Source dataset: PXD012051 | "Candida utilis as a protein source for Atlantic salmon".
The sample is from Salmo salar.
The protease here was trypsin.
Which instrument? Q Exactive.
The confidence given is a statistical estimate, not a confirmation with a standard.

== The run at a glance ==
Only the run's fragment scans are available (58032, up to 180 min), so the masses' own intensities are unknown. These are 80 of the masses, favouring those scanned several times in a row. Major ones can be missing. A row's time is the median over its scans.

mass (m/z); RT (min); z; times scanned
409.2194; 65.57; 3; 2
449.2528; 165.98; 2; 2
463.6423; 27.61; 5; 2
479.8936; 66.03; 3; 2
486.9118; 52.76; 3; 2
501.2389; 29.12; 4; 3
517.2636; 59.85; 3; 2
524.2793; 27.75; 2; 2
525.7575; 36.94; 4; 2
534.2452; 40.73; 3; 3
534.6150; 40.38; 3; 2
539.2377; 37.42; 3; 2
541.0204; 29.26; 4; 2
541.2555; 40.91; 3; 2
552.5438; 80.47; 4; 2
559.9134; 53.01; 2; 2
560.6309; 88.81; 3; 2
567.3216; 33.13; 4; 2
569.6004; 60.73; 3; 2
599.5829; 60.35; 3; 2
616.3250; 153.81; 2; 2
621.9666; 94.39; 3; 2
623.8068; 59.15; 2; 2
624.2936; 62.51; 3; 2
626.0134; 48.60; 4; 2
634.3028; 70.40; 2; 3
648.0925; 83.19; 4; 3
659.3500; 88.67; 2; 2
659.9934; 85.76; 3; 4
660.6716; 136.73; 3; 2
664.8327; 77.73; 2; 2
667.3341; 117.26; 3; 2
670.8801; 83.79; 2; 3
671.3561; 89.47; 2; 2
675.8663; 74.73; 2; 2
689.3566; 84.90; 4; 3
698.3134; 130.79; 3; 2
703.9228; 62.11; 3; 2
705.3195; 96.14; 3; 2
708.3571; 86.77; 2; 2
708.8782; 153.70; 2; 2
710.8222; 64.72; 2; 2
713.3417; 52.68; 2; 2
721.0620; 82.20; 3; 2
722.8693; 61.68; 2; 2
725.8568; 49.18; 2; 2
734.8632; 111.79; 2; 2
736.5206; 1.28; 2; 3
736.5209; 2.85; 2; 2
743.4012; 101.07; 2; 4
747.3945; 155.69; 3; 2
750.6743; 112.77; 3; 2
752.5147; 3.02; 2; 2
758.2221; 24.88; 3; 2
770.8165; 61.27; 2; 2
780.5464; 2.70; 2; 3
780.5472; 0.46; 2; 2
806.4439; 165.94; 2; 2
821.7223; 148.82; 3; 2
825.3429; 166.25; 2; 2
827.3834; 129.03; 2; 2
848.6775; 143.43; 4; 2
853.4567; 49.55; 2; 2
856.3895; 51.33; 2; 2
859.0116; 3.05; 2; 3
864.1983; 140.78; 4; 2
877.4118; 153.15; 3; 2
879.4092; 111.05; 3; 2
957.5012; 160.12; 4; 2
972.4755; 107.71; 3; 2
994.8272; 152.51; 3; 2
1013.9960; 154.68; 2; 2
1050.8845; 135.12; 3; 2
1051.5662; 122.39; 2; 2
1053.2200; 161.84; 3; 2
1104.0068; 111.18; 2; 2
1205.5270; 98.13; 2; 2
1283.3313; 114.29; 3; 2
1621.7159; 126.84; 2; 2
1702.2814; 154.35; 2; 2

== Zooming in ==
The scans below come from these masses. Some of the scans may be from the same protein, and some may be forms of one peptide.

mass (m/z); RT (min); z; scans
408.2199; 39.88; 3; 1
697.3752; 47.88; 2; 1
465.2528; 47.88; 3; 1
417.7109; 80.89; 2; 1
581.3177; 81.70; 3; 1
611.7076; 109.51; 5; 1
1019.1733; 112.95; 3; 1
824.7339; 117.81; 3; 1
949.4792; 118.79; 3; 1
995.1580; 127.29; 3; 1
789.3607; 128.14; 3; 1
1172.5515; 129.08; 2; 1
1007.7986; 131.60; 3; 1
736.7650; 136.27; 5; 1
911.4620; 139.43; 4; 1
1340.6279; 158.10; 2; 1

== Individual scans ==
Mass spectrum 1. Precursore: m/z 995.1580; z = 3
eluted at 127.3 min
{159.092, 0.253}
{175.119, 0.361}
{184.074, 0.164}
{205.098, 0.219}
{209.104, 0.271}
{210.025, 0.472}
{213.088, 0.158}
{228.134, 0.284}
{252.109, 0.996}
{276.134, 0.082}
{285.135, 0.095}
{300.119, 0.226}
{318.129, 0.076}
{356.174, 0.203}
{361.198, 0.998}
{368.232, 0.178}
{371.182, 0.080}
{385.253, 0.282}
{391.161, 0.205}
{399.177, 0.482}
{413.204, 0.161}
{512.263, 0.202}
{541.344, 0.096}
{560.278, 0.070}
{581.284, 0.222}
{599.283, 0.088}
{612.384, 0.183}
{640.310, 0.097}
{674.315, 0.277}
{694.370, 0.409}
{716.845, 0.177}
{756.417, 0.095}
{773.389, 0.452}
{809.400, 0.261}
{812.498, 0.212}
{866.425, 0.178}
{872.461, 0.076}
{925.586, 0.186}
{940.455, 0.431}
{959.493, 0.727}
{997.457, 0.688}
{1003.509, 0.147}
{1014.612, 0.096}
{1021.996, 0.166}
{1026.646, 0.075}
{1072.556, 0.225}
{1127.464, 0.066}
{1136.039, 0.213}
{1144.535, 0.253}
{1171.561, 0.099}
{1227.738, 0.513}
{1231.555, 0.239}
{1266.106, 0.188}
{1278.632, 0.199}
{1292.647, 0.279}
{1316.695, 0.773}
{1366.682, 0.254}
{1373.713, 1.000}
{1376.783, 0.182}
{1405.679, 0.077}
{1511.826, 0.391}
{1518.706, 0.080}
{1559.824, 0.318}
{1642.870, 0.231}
Best match: HFLQAC(+57.02)PDC(+57.02)LVMHFSNTITVAGVPIR
Match confidence: very likely, 90%
Peak annotations:
* 175.119 = y1
* 385.253 = y3
* 541.344 = y5
* 612.384 = y6
* 812.498 = y8
* 925.586 = y9
* 1026.646 = y10
* 1511.826 = y14
* 756.417 = y14^2
* 1642.870 = y15
* 285.135 = b2
* 368.232 = y3-NH3

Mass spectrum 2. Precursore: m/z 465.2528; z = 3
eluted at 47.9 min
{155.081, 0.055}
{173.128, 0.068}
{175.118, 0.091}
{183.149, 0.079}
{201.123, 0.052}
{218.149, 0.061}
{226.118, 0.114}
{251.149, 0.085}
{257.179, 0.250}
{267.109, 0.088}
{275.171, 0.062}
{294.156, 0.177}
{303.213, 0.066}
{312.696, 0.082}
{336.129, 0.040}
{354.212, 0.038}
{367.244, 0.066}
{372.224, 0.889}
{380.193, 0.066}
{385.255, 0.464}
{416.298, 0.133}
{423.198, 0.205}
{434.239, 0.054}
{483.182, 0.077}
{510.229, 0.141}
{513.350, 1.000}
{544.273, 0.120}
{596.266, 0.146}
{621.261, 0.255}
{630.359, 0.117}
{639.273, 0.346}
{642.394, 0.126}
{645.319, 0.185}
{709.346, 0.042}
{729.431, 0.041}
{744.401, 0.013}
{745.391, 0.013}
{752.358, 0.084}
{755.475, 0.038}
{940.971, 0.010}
Best match: (+43.01)-LHESELEPIRK
Match confidence: very likely, 90%
Peak annotations:
* 303.213 = y2
* 416.298 = y3
* 513.350 = y4
* 257.179 = y4^2
* 642.394 = y5
* 755.475 = y6
* 294.156 = b2
* 423.198 = b3
* 510.229 = b4
* 639.273 = b5
* 752.358 = b6
* 312.696 = y5-H2O^2
* 621.261 = b5-H2O
* 267.109 = int(HE)
* 367.244 = int(PIR)
* 483.182 = int(HESE)

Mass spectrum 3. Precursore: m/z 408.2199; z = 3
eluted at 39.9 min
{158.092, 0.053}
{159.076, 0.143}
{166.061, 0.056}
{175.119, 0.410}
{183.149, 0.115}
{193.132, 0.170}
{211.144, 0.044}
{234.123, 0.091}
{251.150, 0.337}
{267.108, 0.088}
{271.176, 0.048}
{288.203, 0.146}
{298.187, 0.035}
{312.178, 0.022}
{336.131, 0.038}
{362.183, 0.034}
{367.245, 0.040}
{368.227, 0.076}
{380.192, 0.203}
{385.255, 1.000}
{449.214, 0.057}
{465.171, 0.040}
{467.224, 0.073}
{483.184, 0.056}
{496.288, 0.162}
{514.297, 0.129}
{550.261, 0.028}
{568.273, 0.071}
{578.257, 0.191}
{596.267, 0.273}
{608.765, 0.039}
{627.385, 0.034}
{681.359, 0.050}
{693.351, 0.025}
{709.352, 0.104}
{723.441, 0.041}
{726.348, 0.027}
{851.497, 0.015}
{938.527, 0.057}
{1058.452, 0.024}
Best match: LHESELEPIR
Match confidence: near certain, 99%
Peak annotations:
* 175.119 = y1
* 288.203 = y2
* 385.255 = y3
* 193.132 = y3^2
* 514.297 = y4
* 627.385 = y5
* 251.150 = b2
* 380.192 = b3
* 467.224 = b4
* 596.267 = b5
* 709.352 = b6
* 158.092 = y1-NH3
* 271.176 = y2-NH3
* 367.245 = y3-H2O
* 368.227 = y3-NH3
* 496.288 = y4-H2O
* 362.183 = b3-H2O
* 449.214 = b4-H2O
* 578.257 = b5-H2O
* 568.273 = a5
* 681.359 = a6
* 183.149 = int(PI-CO)
* 211.144 = int(PI)
* 267.108 = int(HE)
* 483.184 = int(HESE)

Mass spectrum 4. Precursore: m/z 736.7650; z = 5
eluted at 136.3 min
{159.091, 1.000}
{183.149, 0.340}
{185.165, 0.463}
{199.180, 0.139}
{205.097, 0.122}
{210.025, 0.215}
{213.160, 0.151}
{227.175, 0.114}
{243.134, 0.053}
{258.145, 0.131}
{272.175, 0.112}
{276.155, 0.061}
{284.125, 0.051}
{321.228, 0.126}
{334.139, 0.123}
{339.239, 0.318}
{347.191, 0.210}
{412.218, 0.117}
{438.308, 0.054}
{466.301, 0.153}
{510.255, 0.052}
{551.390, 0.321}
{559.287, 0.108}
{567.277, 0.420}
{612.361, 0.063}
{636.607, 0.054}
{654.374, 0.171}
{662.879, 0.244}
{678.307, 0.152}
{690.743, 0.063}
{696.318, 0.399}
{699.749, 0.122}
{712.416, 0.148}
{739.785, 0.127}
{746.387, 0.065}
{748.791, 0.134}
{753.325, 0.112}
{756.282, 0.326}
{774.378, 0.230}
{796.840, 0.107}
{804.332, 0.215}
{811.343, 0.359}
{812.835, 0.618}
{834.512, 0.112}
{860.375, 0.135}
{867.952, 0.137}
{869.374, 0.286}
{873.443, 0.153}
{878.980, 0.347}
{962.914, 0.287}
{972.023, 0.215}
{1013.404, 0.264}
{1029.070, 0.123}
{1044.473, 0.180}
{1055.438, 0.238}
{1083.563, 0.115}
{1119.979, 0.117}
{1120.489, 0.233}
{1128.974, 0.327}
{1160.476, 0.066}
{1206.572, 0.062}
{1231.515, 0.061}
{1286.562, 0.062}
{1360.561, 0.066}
Best match: LVKPLPADKFNTVFGEWILIEAFSDDEGYAEK, carrying a calcium ion in place of two protons (+37.947 Da) at an undetermined site
Match confidence: very likely, 90%
Peak annotations:
* 276.155 = y2
* 347.191 = y3
* 510.255 = y4
* 567.277 = y5
* 696.318 = y6
* 811.343 = y7
* 1013.404 = y9
* 1160.476 = y10
* 1231.515 = y11
* 699.749 = y12^2
* 756.282 = y13^2
* 812.835 = y14^2
* 869.374 = y15^2
* 1055.438 = y18^2
* 1128.974 = y19^2
* 213.160 = b2
* 438.308 = b4
* 551.390 = b5
* 834.512 = b8
* 612.361 = b11^2
* 662.879 = b12^2
* 712.416 = b13^2
* 878.980 = b16^2
* 972.023 = b17^2
* 258.145 = y2-H2O
* 678.307 = y6-H2O
* 690.743 = y12-H2O^2
* 804.332 = y14-NH3^2
* 860.375 = y15-H2O^2
* 1119.979 = y19-H2O^2
* 654.374 = b12-NH3^2
* 185.165 = a2
* 199.180 = int(IL-CO)
* 205.097 = int(FG)
* 227.175 = int(IL)
* 284.125 = int(PAD)
* 334.139 = int(FGE)
* 339.239 = int(KPL)
* 412.218 = int(PADK)
* 559.287 = int(PADKF)
* 159.091 = immonium W
* 1120.489 = y19-H2O^2 13C

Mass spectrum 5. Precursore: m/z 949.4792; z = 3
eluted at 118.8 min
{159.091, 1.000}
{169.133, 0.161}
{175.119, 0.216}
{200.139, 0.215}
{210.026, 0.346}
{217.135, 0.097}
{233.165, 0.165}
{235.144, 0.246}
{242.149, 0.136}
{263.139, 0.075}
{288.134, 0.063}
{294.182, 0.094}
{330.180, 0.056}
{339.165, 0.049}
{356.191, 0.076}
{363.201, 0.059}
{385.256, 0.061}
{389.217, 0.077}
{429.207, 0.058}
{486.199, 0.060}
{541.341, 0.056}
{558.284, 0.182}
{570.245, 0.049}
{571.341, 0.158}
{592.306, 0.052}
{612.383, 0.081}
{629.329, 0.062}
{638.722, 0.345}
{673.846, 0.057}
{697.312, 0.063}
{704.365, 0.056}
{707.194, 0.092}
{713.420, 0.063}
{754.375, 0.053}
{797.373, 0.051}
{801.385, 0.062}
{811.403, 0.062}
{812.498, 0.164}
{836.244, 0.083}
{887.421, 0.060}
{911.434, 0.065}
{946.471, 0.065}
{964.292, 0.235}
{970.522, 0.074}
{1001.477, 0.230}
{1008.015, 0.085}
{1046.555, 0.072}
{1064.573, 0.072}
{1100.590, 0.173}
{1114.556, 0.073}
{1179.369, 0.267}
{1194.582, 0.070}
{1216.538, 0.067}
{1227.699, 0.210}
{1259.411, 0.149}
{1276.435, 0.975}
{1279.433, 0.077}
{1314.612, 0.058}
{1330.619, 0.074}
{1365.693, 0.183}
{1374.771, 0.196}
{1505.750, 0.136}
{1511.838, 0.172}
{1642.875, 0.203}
Compared with scan 1, the neutral mass is about 137.04 Da lighter. Recurring here: that scan's y1, y3, y5, y6, y8, y14 and y15.
Best match: FLQAC(+57.02)PDC(+57.02)LVMHFSNTITVAGVPIR
Match confidence: very likely, 90%
Peak annotations:
* 175.119 = y1
* 385.256 = y3
* 541.341 = y5
* 612.383 = y6
* 812.498 = y8
* 1227.699 = y12
* 1374.771 = y13
* 1511.838 = y14
* 1642.875 = y15
* 1008.015 = y18^2
* 389.217 = b3
* 233.165 = a2

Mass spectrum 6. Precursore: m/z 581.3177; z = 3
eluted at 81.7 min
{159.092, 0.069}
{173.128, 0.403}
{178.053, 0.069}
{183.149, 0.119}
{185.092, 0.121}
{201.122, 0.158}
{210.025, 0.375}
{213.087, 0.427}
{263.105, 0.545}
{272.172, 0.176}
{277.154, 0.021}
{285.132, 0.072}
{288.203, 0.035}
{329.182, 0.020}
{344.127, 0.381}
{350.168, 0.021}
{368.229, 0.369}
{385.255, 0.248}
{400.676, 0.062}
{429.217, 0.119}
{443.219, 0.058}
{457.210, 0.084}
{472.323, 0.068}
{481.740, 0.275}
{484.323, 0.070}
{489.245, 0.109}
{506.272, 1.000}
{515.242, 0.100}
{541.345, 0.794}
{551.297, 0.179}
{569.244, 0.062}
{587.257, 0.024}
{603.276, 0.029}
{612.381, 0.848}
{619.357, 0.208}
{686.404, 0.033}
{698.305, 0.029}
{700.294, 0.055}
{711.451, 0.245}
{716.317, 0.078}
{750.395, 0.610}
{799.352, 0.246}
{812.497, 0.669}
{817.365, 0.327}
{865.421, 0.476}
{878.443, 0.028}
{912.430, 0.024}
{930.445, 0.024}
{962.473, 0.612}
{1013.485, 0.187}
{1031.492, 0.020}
Compared with scan 5, the neutral mass is about 1104.48 Da lighter. Shared peaks include that scan's y3, y5, y6 and y8.
Best match: VMHFSNTITVAGVPIR
Match confidence: near certain, 99%
Peak annotations:
* 288.203 = y2
* 385.255 = y3
* 484.323 = y4
* 541.345 = y5
* 612.381 = y6
* 711.451 = y7
* 812.497 = y8
* 515.242 = b4
* 716.317 = b6
* 817.365 = b7
* 930.445 = b8
* 1031.492 = b9
* 368.229 = y3-NH3
* 350.168 = b3-H2O
* 698.305 = b6-H2O
* 799.352 = b7-H2O
* 400.676 = b7-NH3^2
* 912.430 = b8-H2O
* 457.210 = b8-NH3^2
* 1013.485 = b9-H2O
* 329.182 = int(NTI)

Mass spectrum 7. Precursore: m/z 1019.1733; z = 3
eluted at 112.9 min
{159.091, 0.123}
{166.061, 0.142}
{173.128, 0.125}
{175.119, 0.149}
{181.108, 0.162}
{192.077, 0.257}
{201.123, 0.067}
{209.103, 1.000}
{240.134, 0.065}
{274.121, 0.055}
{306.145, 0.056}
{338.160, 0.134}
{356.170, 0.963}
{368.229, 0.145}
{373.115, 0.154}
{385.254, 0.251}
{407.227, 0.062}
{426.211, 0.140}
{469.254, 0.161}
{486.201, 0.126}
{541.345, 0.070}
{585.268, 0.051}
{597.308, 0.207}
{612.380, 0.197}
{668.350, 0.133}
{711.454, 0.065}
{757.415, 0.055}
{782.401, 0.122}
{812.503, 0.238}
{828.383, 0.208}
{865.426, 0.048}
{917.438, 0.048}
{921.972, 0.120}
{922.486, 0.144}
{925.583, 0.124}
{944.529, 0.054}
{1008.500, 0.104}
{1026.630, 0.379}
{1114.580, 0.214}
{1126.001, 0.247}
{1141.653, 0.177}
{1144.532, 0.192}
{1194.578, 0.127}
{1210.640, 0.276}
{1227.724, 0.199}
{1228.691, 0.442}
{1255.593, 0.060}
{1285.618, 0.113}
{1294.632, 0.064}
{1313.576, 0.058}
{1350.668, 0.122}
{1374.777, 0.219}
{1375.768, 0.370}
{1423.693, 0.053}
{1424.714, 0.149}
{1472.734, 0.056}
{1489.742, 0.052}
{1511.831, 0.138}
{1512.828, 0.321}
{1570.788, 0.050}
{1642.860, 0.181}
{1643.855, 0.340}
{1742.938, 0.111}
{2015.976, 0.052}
Against scan 1, this peptide measures about 72.05 Da heavier. Shared peaks include scan 1's y1, y3, y5, y6, y8, y9 and y10.
Best match: AHFLQAC(+57.02)PDC(+57.02)LVMHFSN(+0.98)TITVAGVPIR
Match confidence: near certain, 99%
Peak annotations:
* 175.119 = y1
* 385.254 = y3
* 541.345 = y5
* 612.380 = y6
* 711.454 = y7
* 812.503 = y8
* 925.583 = y9
* 1026.630 = y10
* 1141.653 = y11
* 1228.691 = y12
* 1375.768 = y13
* 1512.828 = y14
* 1643.855 = y15
* 1742.938 = y16
* 1114.580 = y20^2
* 1194.578 = y21^2
* 1350.668 = y24^2
* 209.103 = b2
* 356.170 = b3
* 469.254 = b4
* 597.308 = b5
* 668.350 = b6
* 828.383 = b7
* 1313.576 = b11
* 368.229 = y3-NH3
* 1285.618 = y23-NH3^2
* 338.160 = b3-H2O
* 181.108 = a2
* 173.128 = int(TV-CO)
* 201.123 = int(TV)
* 274.121 = int(C(+57.02)L)
* 373.115 = int(C(+57.02)PD)
* 486.201 = int(PDC(+57.02)L)
* 585.268 = int(PDC(+57.02)LV)

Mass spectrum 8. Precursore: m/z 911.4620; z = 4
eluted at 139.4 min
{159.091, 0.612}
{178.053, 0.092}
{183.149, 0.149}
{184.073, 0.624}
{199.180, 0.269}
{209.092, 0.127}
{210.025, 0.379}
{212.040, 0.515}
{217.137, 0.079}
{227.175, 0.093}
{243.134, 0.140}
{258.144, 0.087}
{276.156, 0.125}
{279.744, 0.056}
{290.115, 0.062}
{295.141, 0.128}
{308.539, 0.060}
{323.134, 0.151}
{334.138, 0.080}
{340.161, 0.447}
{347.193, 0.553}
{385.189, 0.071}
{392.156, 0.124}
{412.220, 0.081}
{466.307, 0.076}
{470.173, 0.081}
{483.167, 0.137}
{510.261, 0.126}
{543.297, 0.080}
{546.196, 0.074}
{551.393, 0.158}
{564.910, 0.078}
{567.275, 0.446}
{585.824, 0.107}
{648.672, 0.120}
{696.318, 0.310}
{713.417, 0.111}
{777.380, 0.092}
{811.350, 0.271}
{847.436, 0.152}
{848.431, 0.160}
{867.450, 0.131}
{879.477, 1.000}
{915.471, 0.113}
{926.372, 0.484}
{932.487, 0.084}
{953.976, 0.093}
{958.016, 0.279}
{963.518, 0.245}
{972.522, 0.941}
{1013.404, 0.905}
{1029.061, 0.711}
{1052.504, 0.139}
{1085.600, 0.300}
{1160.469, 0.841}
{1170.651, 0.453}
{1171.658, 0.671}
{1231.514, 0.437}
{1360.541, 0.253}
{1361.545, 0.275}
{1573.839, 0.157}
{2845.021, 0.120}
Against scan 4, the neutral mass is about 36.97 Da lighter. The peaks in common include scan 4's y3, y4, y5, y6, y7, y9, y10 and y11.
Best match: LVKPLPADKFN(+0.98)TVFGEWILIEAFSDDEGYAEK
Match confidence: very likely, 85%
Peak annotations:
* 276.156 = y2
* 347.193 = y3
* 510.261 = y4
* 567.275 = y5
* 696.318 = y6
* 811.350 = y7
* 926.372 = y8
* 1013.404 = y9
* 1160.469 = y10
* 1231.514 = y11
* 1360.541 = y12
* 551.393 = b5
* 879.477 = b16^2
* 972.522 = b17^2
* 648.672 = b17^3
* 1029.061 = b18^2
* 1085.600 = b19^2
* 258.144 = y2-H2O
* 963.518 = b17-H2O^2
* 199.180 = int(IL-CO)
* 227.175 = int(IL)
* 243.134 = int(IE)
* 334.138 = int(FGE)
* 412.220 = int(PADK)
* 159.091 = immonium W
* 1361.545 = y12 13C

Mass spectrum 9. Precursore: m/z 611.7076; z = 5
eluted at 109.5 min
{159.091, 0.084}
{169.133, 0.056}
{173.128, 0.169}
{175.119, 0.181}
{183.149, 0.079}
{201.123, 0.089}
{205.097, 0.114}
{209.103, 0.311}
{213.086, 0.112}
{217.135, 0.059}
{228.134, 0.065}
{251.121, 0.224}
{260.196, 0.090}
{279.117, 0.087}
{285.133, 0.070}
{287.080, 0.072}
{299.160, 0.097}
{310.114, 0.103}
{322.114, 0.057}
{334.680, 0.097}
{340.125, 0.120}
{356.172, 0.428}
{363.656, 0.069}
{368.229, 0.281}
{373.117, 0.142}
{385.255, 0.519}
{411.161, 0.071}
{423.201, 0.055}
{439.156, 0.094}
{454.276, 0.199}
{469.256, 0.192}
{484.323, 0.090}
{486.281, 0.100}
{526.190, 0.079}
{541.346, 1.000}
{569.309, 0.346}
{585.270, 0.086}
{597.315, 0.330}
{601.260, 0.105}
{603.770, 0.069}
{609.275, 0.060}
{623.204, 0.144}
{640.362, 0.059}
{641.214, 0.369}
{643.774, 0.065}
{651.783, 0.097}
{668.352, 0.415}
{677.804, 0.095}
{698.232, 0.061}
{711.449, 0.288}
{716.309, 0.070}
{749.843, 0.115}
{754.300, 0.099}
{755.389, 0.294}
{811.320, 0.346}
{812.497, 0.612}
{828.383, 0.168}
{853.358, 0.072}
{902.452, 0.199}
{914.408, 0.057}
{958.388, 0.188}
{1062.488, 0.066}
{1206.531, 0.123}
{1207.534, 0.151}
Against scan 7, the neutral mass is about 1.00 Da lighter. Recurring here: scan 7's b5, b6, b7, y1, y3, y5, y7 and y8.
Best match: AHFLQAC(+57.02)PDC(+57.02)LVMHFSNTITVAGVPIR
Match confidence: near certain, 99%
Peak annotations:
* 175.119 = y1
* 385.255 = y3
* 484.323 = y4
* 541.346 = y5
* 711.449 = y7
* 812.497 = y8
* 209.103 = b2
* 356.172 = b3
* 469.256 = b4
* 597.315 = b5
* 299.160 = b5^2
* 668.352 = b6
* 334.680 = b6^2
* 828.383 = b7
* 914.408 = b15^2
* 368.229 = y3-NH3
* 173.128 = int(TV-CO)
* 201.123 = int(TV)
* 213.086 = int(PD)
* 228.134 = int(VAG)
* 285.133 = int(HF)
* 373.117 = int(C(+57.02)PD)
* 585.270 = int(PDC(+57.02)LV)
* 716.309 = int(PDC(+57.02)LVM)

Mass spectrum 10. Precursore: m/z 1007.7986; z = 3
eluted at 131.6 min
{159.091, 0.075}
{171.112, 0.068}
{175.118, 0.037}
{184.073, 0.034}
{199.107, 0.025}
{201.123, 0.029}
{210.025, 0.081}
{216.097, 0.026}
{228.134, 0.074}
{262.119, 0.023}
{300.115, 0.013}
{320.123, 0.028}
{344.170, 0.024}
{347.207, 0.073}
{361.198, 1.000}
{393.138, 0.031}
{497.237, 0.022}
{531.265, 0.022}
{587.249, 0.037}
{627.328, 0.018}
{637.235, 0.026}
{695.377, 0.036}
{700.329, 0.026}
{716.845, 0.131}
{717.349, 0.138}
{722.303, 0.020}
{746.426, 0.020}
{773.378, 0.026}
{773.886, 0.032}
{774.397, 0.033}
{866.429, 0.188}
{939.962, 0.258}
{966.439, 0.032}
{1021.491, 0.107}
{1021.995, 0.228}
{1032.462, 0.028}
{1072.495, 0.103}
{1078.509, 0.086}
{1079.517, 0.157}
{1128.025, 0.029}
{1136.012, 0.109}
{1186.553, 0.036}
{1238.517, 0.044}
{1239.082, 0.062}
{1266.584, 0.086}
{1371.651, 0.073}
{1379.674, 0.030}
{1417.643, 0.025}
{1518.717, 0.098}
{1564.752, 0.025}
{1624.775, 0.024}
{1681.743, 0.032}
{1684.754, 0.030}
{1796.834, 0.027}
Best match: SLN(+0.98)PPM(+15.99)FSSPFHMPSIWGQSERANER at M+2
Match confidence: long shot, 30%
Peak annotations:
* 175.118 = y1
* 774.397 = y6
* 716.845 = y12^2
* 1021.491 = y17^2
* 201.123 = b2
* 627.328 = y5-H2O
* 159.091 = immonium W
* 717.349 = y12^2 13C
* 1021.995 = y17^2 13C

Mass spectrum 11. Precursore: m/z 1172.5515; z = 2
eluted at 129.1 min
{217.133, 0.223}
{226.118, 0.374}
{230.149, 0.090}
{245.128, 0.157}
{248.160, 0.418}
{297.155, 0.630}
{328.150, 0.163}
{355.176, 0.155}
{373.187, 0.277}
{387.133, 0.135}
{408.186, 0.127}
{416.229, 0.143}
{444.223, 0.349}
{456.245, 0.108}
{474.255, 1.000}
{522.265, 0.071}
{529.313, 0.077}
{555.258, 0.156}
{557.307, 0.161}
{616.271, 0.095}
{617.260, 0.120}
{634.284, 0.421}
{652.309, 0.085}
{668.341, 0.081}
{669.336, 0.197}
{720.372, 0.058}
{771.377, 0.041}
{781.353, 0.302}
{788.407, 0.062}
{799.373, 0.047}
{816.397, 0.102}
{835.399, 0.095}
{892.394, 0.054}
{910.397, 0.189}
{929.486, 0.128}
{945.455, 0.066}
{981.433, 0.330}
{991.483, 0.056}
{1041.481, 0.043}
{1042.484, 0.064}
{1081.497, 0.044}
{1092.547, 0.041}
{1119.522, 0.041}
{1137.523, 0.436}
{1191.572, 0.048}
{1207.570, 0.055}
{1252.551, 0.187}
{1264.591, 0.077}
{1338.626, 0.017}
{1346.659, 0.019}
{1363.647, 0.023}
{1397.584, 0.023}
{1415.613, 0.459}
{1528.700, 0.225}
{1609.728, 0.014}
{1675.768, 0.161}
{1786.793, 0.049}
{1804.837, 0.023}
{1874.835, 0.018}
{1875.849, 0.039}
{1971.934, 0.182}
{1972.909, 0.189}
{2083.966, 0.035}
Best match: FPQPAQFIYDGVAEFC(+57.02)PETK
Match confidence: near certain, 99%
Peak annotations:
* 248.160 = y2
* 474.255 = y4
* 634.284 = y5
* 781.353 = y6
* 910.397 = y7
* 981.433 = y8
* 1137.523 = y10
* 1252.551 = y11
* 1415.613 = y12
* 1528.700 = y13
* 1675.768 = y14
* 245.128 = b2
* 373.187 = b3
* 669.336 = b6
* 816.397 = b7
* 929.486 = b8
* 1092.547 = b9
* 1207.570 = b10
* 1264.591 = b11
* 230.149 = y2-H2O
* 456.245 = y4-H2O
* 616.271 = y5-H2O
* 617.260 = y5-NH3
* 892.394 = y7-H2O
* 1119.522 = y10-H2O
* 1786.793 = y15-NH3
* 1041.481 = y18-H2O^2
* 355.176 = b3-H2O
* 652.309 = b6-NH3
* 799.373 = b7-NH3
* 217.133 = a2
* 788.407 = a7
* 226.118 = int(PQ)
* 297.155 = int(QPA)
* 328.150 = int(PET)
* 387.133 = int(C(+57.02)PE)
* 444.223 = int(PAQF)
* 522.265 = int(PQPAQ)
* 557.307 = int(PAQFI)
* 720.372 = int(PAQFIY)

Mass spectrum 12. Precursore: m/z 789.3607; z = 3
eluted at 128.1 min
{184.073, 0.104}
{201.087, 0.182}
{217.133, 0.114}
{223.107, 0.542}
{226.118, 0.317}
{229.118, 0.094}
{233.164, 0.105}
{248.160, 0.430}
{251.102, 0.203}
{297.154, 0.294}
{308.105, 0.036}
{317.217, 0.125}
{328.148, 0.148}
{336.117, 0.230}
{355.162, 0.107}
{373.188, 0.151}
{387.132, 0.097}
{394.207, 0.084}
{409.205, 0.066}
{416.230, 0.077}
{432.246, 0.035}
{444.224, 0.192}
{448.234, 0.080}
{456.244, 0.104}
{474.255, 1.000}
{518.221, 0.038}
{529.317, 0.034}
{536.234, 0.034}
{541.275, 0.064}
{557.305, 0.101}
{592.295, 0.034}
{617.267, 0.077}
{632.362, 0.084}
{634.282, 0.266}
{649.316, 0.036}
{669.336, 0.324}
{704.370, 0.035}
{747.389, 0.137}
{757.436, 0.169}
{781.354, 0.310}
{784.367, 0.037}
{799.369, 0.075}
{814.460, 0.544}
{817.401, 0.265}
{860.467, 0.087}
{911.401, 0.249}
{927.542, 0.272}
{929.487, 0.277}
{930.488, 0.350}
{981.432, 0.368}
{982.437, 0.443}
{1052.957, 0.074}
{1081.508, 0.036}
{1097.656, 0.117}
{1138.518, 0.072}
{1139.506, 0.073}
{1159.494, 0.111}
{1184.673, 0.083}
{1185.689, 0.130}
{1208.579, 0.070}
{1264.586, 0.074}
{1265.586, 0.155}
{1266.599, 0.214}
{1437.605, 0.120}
Best match: no reliable match

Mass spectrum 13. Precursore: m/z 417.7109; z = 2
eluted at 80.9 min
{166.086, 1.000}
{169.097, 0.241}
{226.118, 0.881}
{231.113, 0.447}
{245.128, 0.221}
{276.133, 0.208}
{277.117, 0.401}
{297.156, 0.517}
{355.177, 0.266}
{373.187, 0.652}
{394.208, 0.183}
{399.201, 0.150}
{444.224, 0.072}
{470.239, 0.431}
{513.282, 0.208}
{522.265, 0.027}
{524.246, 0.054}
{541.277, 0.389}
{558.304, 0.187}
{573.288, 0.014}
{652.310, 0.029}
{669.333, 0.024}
Compared with scan 11, this peptide measures about 1509.68 Da lighter. Recurring here: scan 11's b2, b3 and b6. Moved by the same mass: that scan's y14 to 166.086 (y1 here).
Best match: FPQPAQF
Match confidence: near certain, 98%
Peak annotations:
* 166.086 = y1
* 245.128 = b2
* 373.187 = b3
* 470.239 = b4
* 541.277 = b5
* 669.333 = b6
* 276.133 = y2-H2O
* 277.117 = y2-NH3
* 444.224 = y4-H2O
* 355.177 = b3-H2O
* 524.246 = b5-NH3
* 652.310 = b6-NH3
* 513.282 = a5
* 169.097 = int(PA)
* 226.118 = int(PQ)
* 297.156 = int(QPA)
* 394.208 = int(PQPA)
* 522.265 = int(PQPAQ)

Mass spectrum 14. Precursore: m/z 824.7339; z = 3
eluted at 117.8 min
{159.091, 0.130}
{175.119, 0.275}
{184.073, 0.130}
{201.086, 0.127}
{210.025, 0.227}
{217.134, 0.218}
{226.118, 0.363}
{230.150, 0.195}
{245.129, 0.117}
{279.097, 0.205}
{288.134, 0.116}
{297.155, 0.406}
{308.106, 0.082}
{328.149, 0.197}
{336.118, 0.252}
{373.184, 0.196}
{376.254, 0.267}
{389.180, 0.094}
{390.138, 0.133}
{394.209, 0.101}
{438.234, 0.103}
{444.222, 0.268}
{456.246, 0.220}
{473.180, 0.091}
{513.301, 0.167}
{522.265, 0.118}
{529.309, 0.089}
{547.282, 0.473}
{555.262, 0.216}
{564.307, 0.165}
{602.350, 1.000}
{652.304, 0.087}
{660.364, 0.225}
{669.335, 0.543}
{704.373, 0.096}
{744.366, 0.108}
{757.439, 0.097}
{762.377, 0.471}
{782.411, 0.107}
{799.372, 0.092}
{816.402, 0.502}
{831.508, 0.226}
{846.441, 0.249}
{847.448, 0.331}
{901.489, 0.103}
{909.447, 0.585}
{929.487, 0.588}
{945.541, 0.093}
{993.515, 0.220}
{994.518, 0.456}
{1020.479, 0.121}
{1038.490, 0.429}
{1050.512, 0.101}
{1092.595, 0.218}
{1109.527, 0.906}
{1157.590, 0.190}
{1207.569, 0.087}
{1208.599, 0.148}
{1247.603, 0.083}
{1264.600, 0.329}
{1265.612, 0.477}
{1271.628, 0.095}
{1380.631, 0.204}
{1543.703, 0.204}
Relative to scan 11, the neutral mass is about 128.09 Da heavier. Shared peaks include scan 11's b2, b3, b6, b7, b8, b10 and b11. Shifted by that mass: scan 11's y2 to 376.254 (y3 here), y4 to 602.350 (y5 here), y5 to 762.377 (y6 here), y6 to 909.447 (y7 here), y7 to 1038.490 (y8 here).
Best match: FPQPAQFIYDGVAEFC(+57.02)PETKK
Match confidence: near certain, 98%
Peak annotations:
* 376.254 = y3
* 602.350 = y5
* 762.377 = y6
* 909.447 = y7
* 1038.490 = y8
* 1109.527 = y9
* 555.262 = y9^2
* 1208.599 = y10
* 1265.612 = y11
* 1380.631 = y12
* 1543.703 = y13
* 1050.512 = y18^2
* 245.129 = b2
* 373.184 = b3
* 669.335 = b6
* 816.402 = b7
* 929.487 = b8
* 1207.569 = b10
* 1264.600 = b11
* 744.366 = y6-H2O
* 1020.479 = y8-H2O
* 1247.603 = y11-H2O
* 652.304 = b6-NH3
* 799.372 = b7-NH3
* 217.134 = a2
* 901.489 = a8
* 201.086 = int(AE)
* 226.118 = int(PQ)
* 230.150 = int(TK)
* 279.097 = int(YD)
* 297.155 = int(QPA)
* 308.106 = int(FC(+57.02))
* 328.149 = int(PET)
* 336.118 = int(YDG)
* 394.209 = int(PQPA)
* 444.222 = int(PAQF)
* 456.246 = int(PETK)
* 522.265 = int(PQPAQ)

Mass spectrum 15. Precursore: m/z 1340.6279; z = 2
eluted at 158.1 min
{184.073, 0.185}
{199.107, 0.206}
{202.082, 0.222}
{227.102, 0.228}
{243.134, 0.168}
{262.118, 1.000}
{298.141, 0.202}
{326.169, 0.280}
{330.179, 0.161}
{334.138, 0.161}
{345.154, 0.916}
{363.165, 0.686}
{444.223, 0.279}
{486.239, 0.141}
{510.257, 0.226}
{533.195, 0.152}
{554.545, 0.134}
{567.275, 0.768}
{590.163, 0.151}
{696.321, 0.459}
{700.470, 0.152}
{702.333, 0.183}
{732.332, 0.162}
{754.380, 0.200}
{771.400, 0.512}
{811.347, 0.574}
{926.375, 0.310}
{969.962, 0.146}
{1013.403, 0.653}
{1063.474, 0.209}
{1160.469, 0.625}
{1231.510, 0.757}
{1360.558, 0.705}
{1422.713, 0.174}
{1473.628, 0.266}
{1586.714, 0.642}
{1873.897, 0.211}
Against scan 8, this peptide measures about 962.58 Da lighter. Shared peaks include that scan's y5, y6, y7, y8, y9, y10, y11 and y12.
Best match: FNTVFGEWILIEAFSDDEGYAEK
Match confidence: near certain, 99%
Peak annotations:
* 510.257 = y4
* 567.275 = y5
* 696.321 = y6
* 811.347 = y7
* 926.375 = y8
* 1013.403 = y9
* 1160.469 = y10
* 1231.510 = y11
* 1360.558 = y12
* 1473.628 = y13
* 1586.714 = y14
* 262.118 = b2
* 363.165 = b3
* 345.154 = b3-H2O
* 444.223 = b4-H2O
* 243.134 = int(IE)
* 334.138 = int(FGE)

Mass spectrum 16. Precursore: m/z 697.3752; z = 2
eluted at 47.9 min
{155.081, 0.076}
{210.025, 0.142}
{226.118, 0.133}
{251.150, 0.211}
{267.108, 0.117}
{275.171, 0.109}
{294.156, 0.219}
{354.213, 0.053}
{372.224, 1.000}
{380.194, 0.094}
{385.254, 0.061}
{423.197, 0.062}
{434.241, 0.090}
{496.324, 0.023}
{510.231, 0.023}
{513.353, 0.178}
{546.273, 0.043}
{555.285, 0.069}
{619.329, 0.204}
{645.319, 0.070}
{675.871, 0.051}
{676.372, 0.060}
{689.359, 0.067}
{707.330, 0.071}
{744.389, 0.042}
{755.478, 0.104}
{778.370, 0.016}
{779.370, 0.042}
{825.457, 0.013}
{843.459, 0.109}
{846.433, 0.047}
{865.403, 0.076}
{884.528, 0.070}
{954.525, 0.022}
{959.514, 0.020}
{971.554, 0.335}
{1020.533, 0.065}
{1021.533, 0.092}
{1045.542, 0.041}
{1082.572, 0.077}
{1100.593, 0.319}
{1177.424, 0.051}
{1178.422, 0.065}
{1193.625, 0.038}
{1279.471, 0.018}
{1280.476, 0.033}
The same neutral mass as scan 2, at another charge and at about the same time. Shared peaks include that scan's b2, b3, b4, y4 and y6.
Best match: (+43.01)-LHESELEPIRK
Match confidence: very likely, 85%
Peak annotations:
* 513.353 = y4
* 755.478 = y6
* 884.528 = y7
* 971.554 = y8
* 1100.593 = y9
* 619.329 = y10^2
* 294.156 = b2
* 423.197 = b3
* 510.231 = b4
* 546.273 = b9^2
* 496.324 = y4-NH3
* 954.525 = y8-NH3
* 1082.572 = y9-H2O

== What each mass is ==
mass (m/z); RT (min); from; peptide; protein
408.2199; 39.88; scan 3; LHESELEPIR; Saxitoxin and tetrodotoxin-binding protein 1 (A0A1S3SU51)
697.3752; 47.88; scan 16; (+43.01)-LHESELEPIRK; Saxitoxin and tetrodotoxin-binding protein 1 (A0A1S3SU51)
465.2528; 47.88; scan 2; (+43.01)-LHESELEPIRK; Saxitoxin and tetrodotoxin-binding protein 1 (A0A1S3SU51)
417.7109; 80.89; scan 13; FPQPAQF; Saxitoxin and tetrodotoxin-binding protein 1 (A0A1S3SU51)
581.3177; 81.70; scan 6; VMHFSNTITVAGVPIR; Saxitoxin and tetrodotoxin-binding protein 1 (A0A1S3SU51)
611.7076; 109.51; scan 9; AHFLQAC(+57.02)PDC(+57.02)LVMHFSNTITVAGVPIR; Saxitoxin and tetrodotoxin-binding protein 1 (A0A1S3SU51)
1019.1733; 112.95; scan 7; AHFLQAC(+57.02)PDC(+57.02)LVMHFSN(+0.98)TITVAGVPIR; Saxitoxin and tetrodotoxin-binding protein 1 (A0A1S3SU51)
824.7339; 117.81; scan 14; FPQPAQFIYDGVAEFC(+57.02)PETKK; Saxitoxin and tetrodotoxin-binding protein 1 (A0A1S3SU51)
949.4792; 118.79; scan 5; FLQAC(+57.02)PDC(+57.02)LVMHFSNTITVAGVPIR; Saxitoxin and tetrodotoxin-binding protein 1 (A0A1S3SU51)
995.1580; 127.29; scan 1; HFLQAC(+57.02)PDC(+57.02)LVMHFSNTITVAGVPIR; Saxitoxin and tetrodotoxin-binding protein 1 (A0A1S3SU51)
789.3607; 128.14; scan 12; unknown; -
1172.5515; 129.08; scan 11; FPQPAQFIYDGVAEFC(+57.02)PETK; Saxitoxin and tetrodotoxin-binding protein 1 (A0A1S3SU51)
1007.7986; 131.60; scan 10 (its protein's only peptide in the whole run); SLN(+0.98)PPM(+15.99)FSSPFHMPSIWGQSERANER at M+2 (only a guess); Clusterin (A0A1S3S8J7), if the peptide is right (rests on one peptide)
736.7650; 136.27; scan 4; LVKPLPADKFNTVFGEWILIEAFSDDEGYAEK with a calcium ion in place of two protons (+37.947 Da); the site is not settled; Saxitoxin and tetrodotoxin-binding protein 1 (A0A1S3SU51)
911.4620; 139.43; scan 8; LVKPLPADKFN(+0.98)TVFGEWILIEAFSDDEGYAEK; Saxitoxin and tetrodotoxin-binding protein 1 (A0A1S3SU51)
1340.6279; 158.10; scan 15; FNTVFGEWILIEAFSDDEGYAEK; Saxitoxin and tetrodotoxin-binding protein 1 (A0A1S3SU51)

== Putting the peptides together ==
- Scans 1, 2, 3, 4, 5, 6, 7, 8, 9, 11, 13, 14, 15 and 16: 11 peptides of Saxitoxin and tetrodotoxin-binding protein 1 (LOC106611802, A0A1S3SU51). These scans cover residues 37-68, 126-152, 166-176 and 183-203 of its 207 residues.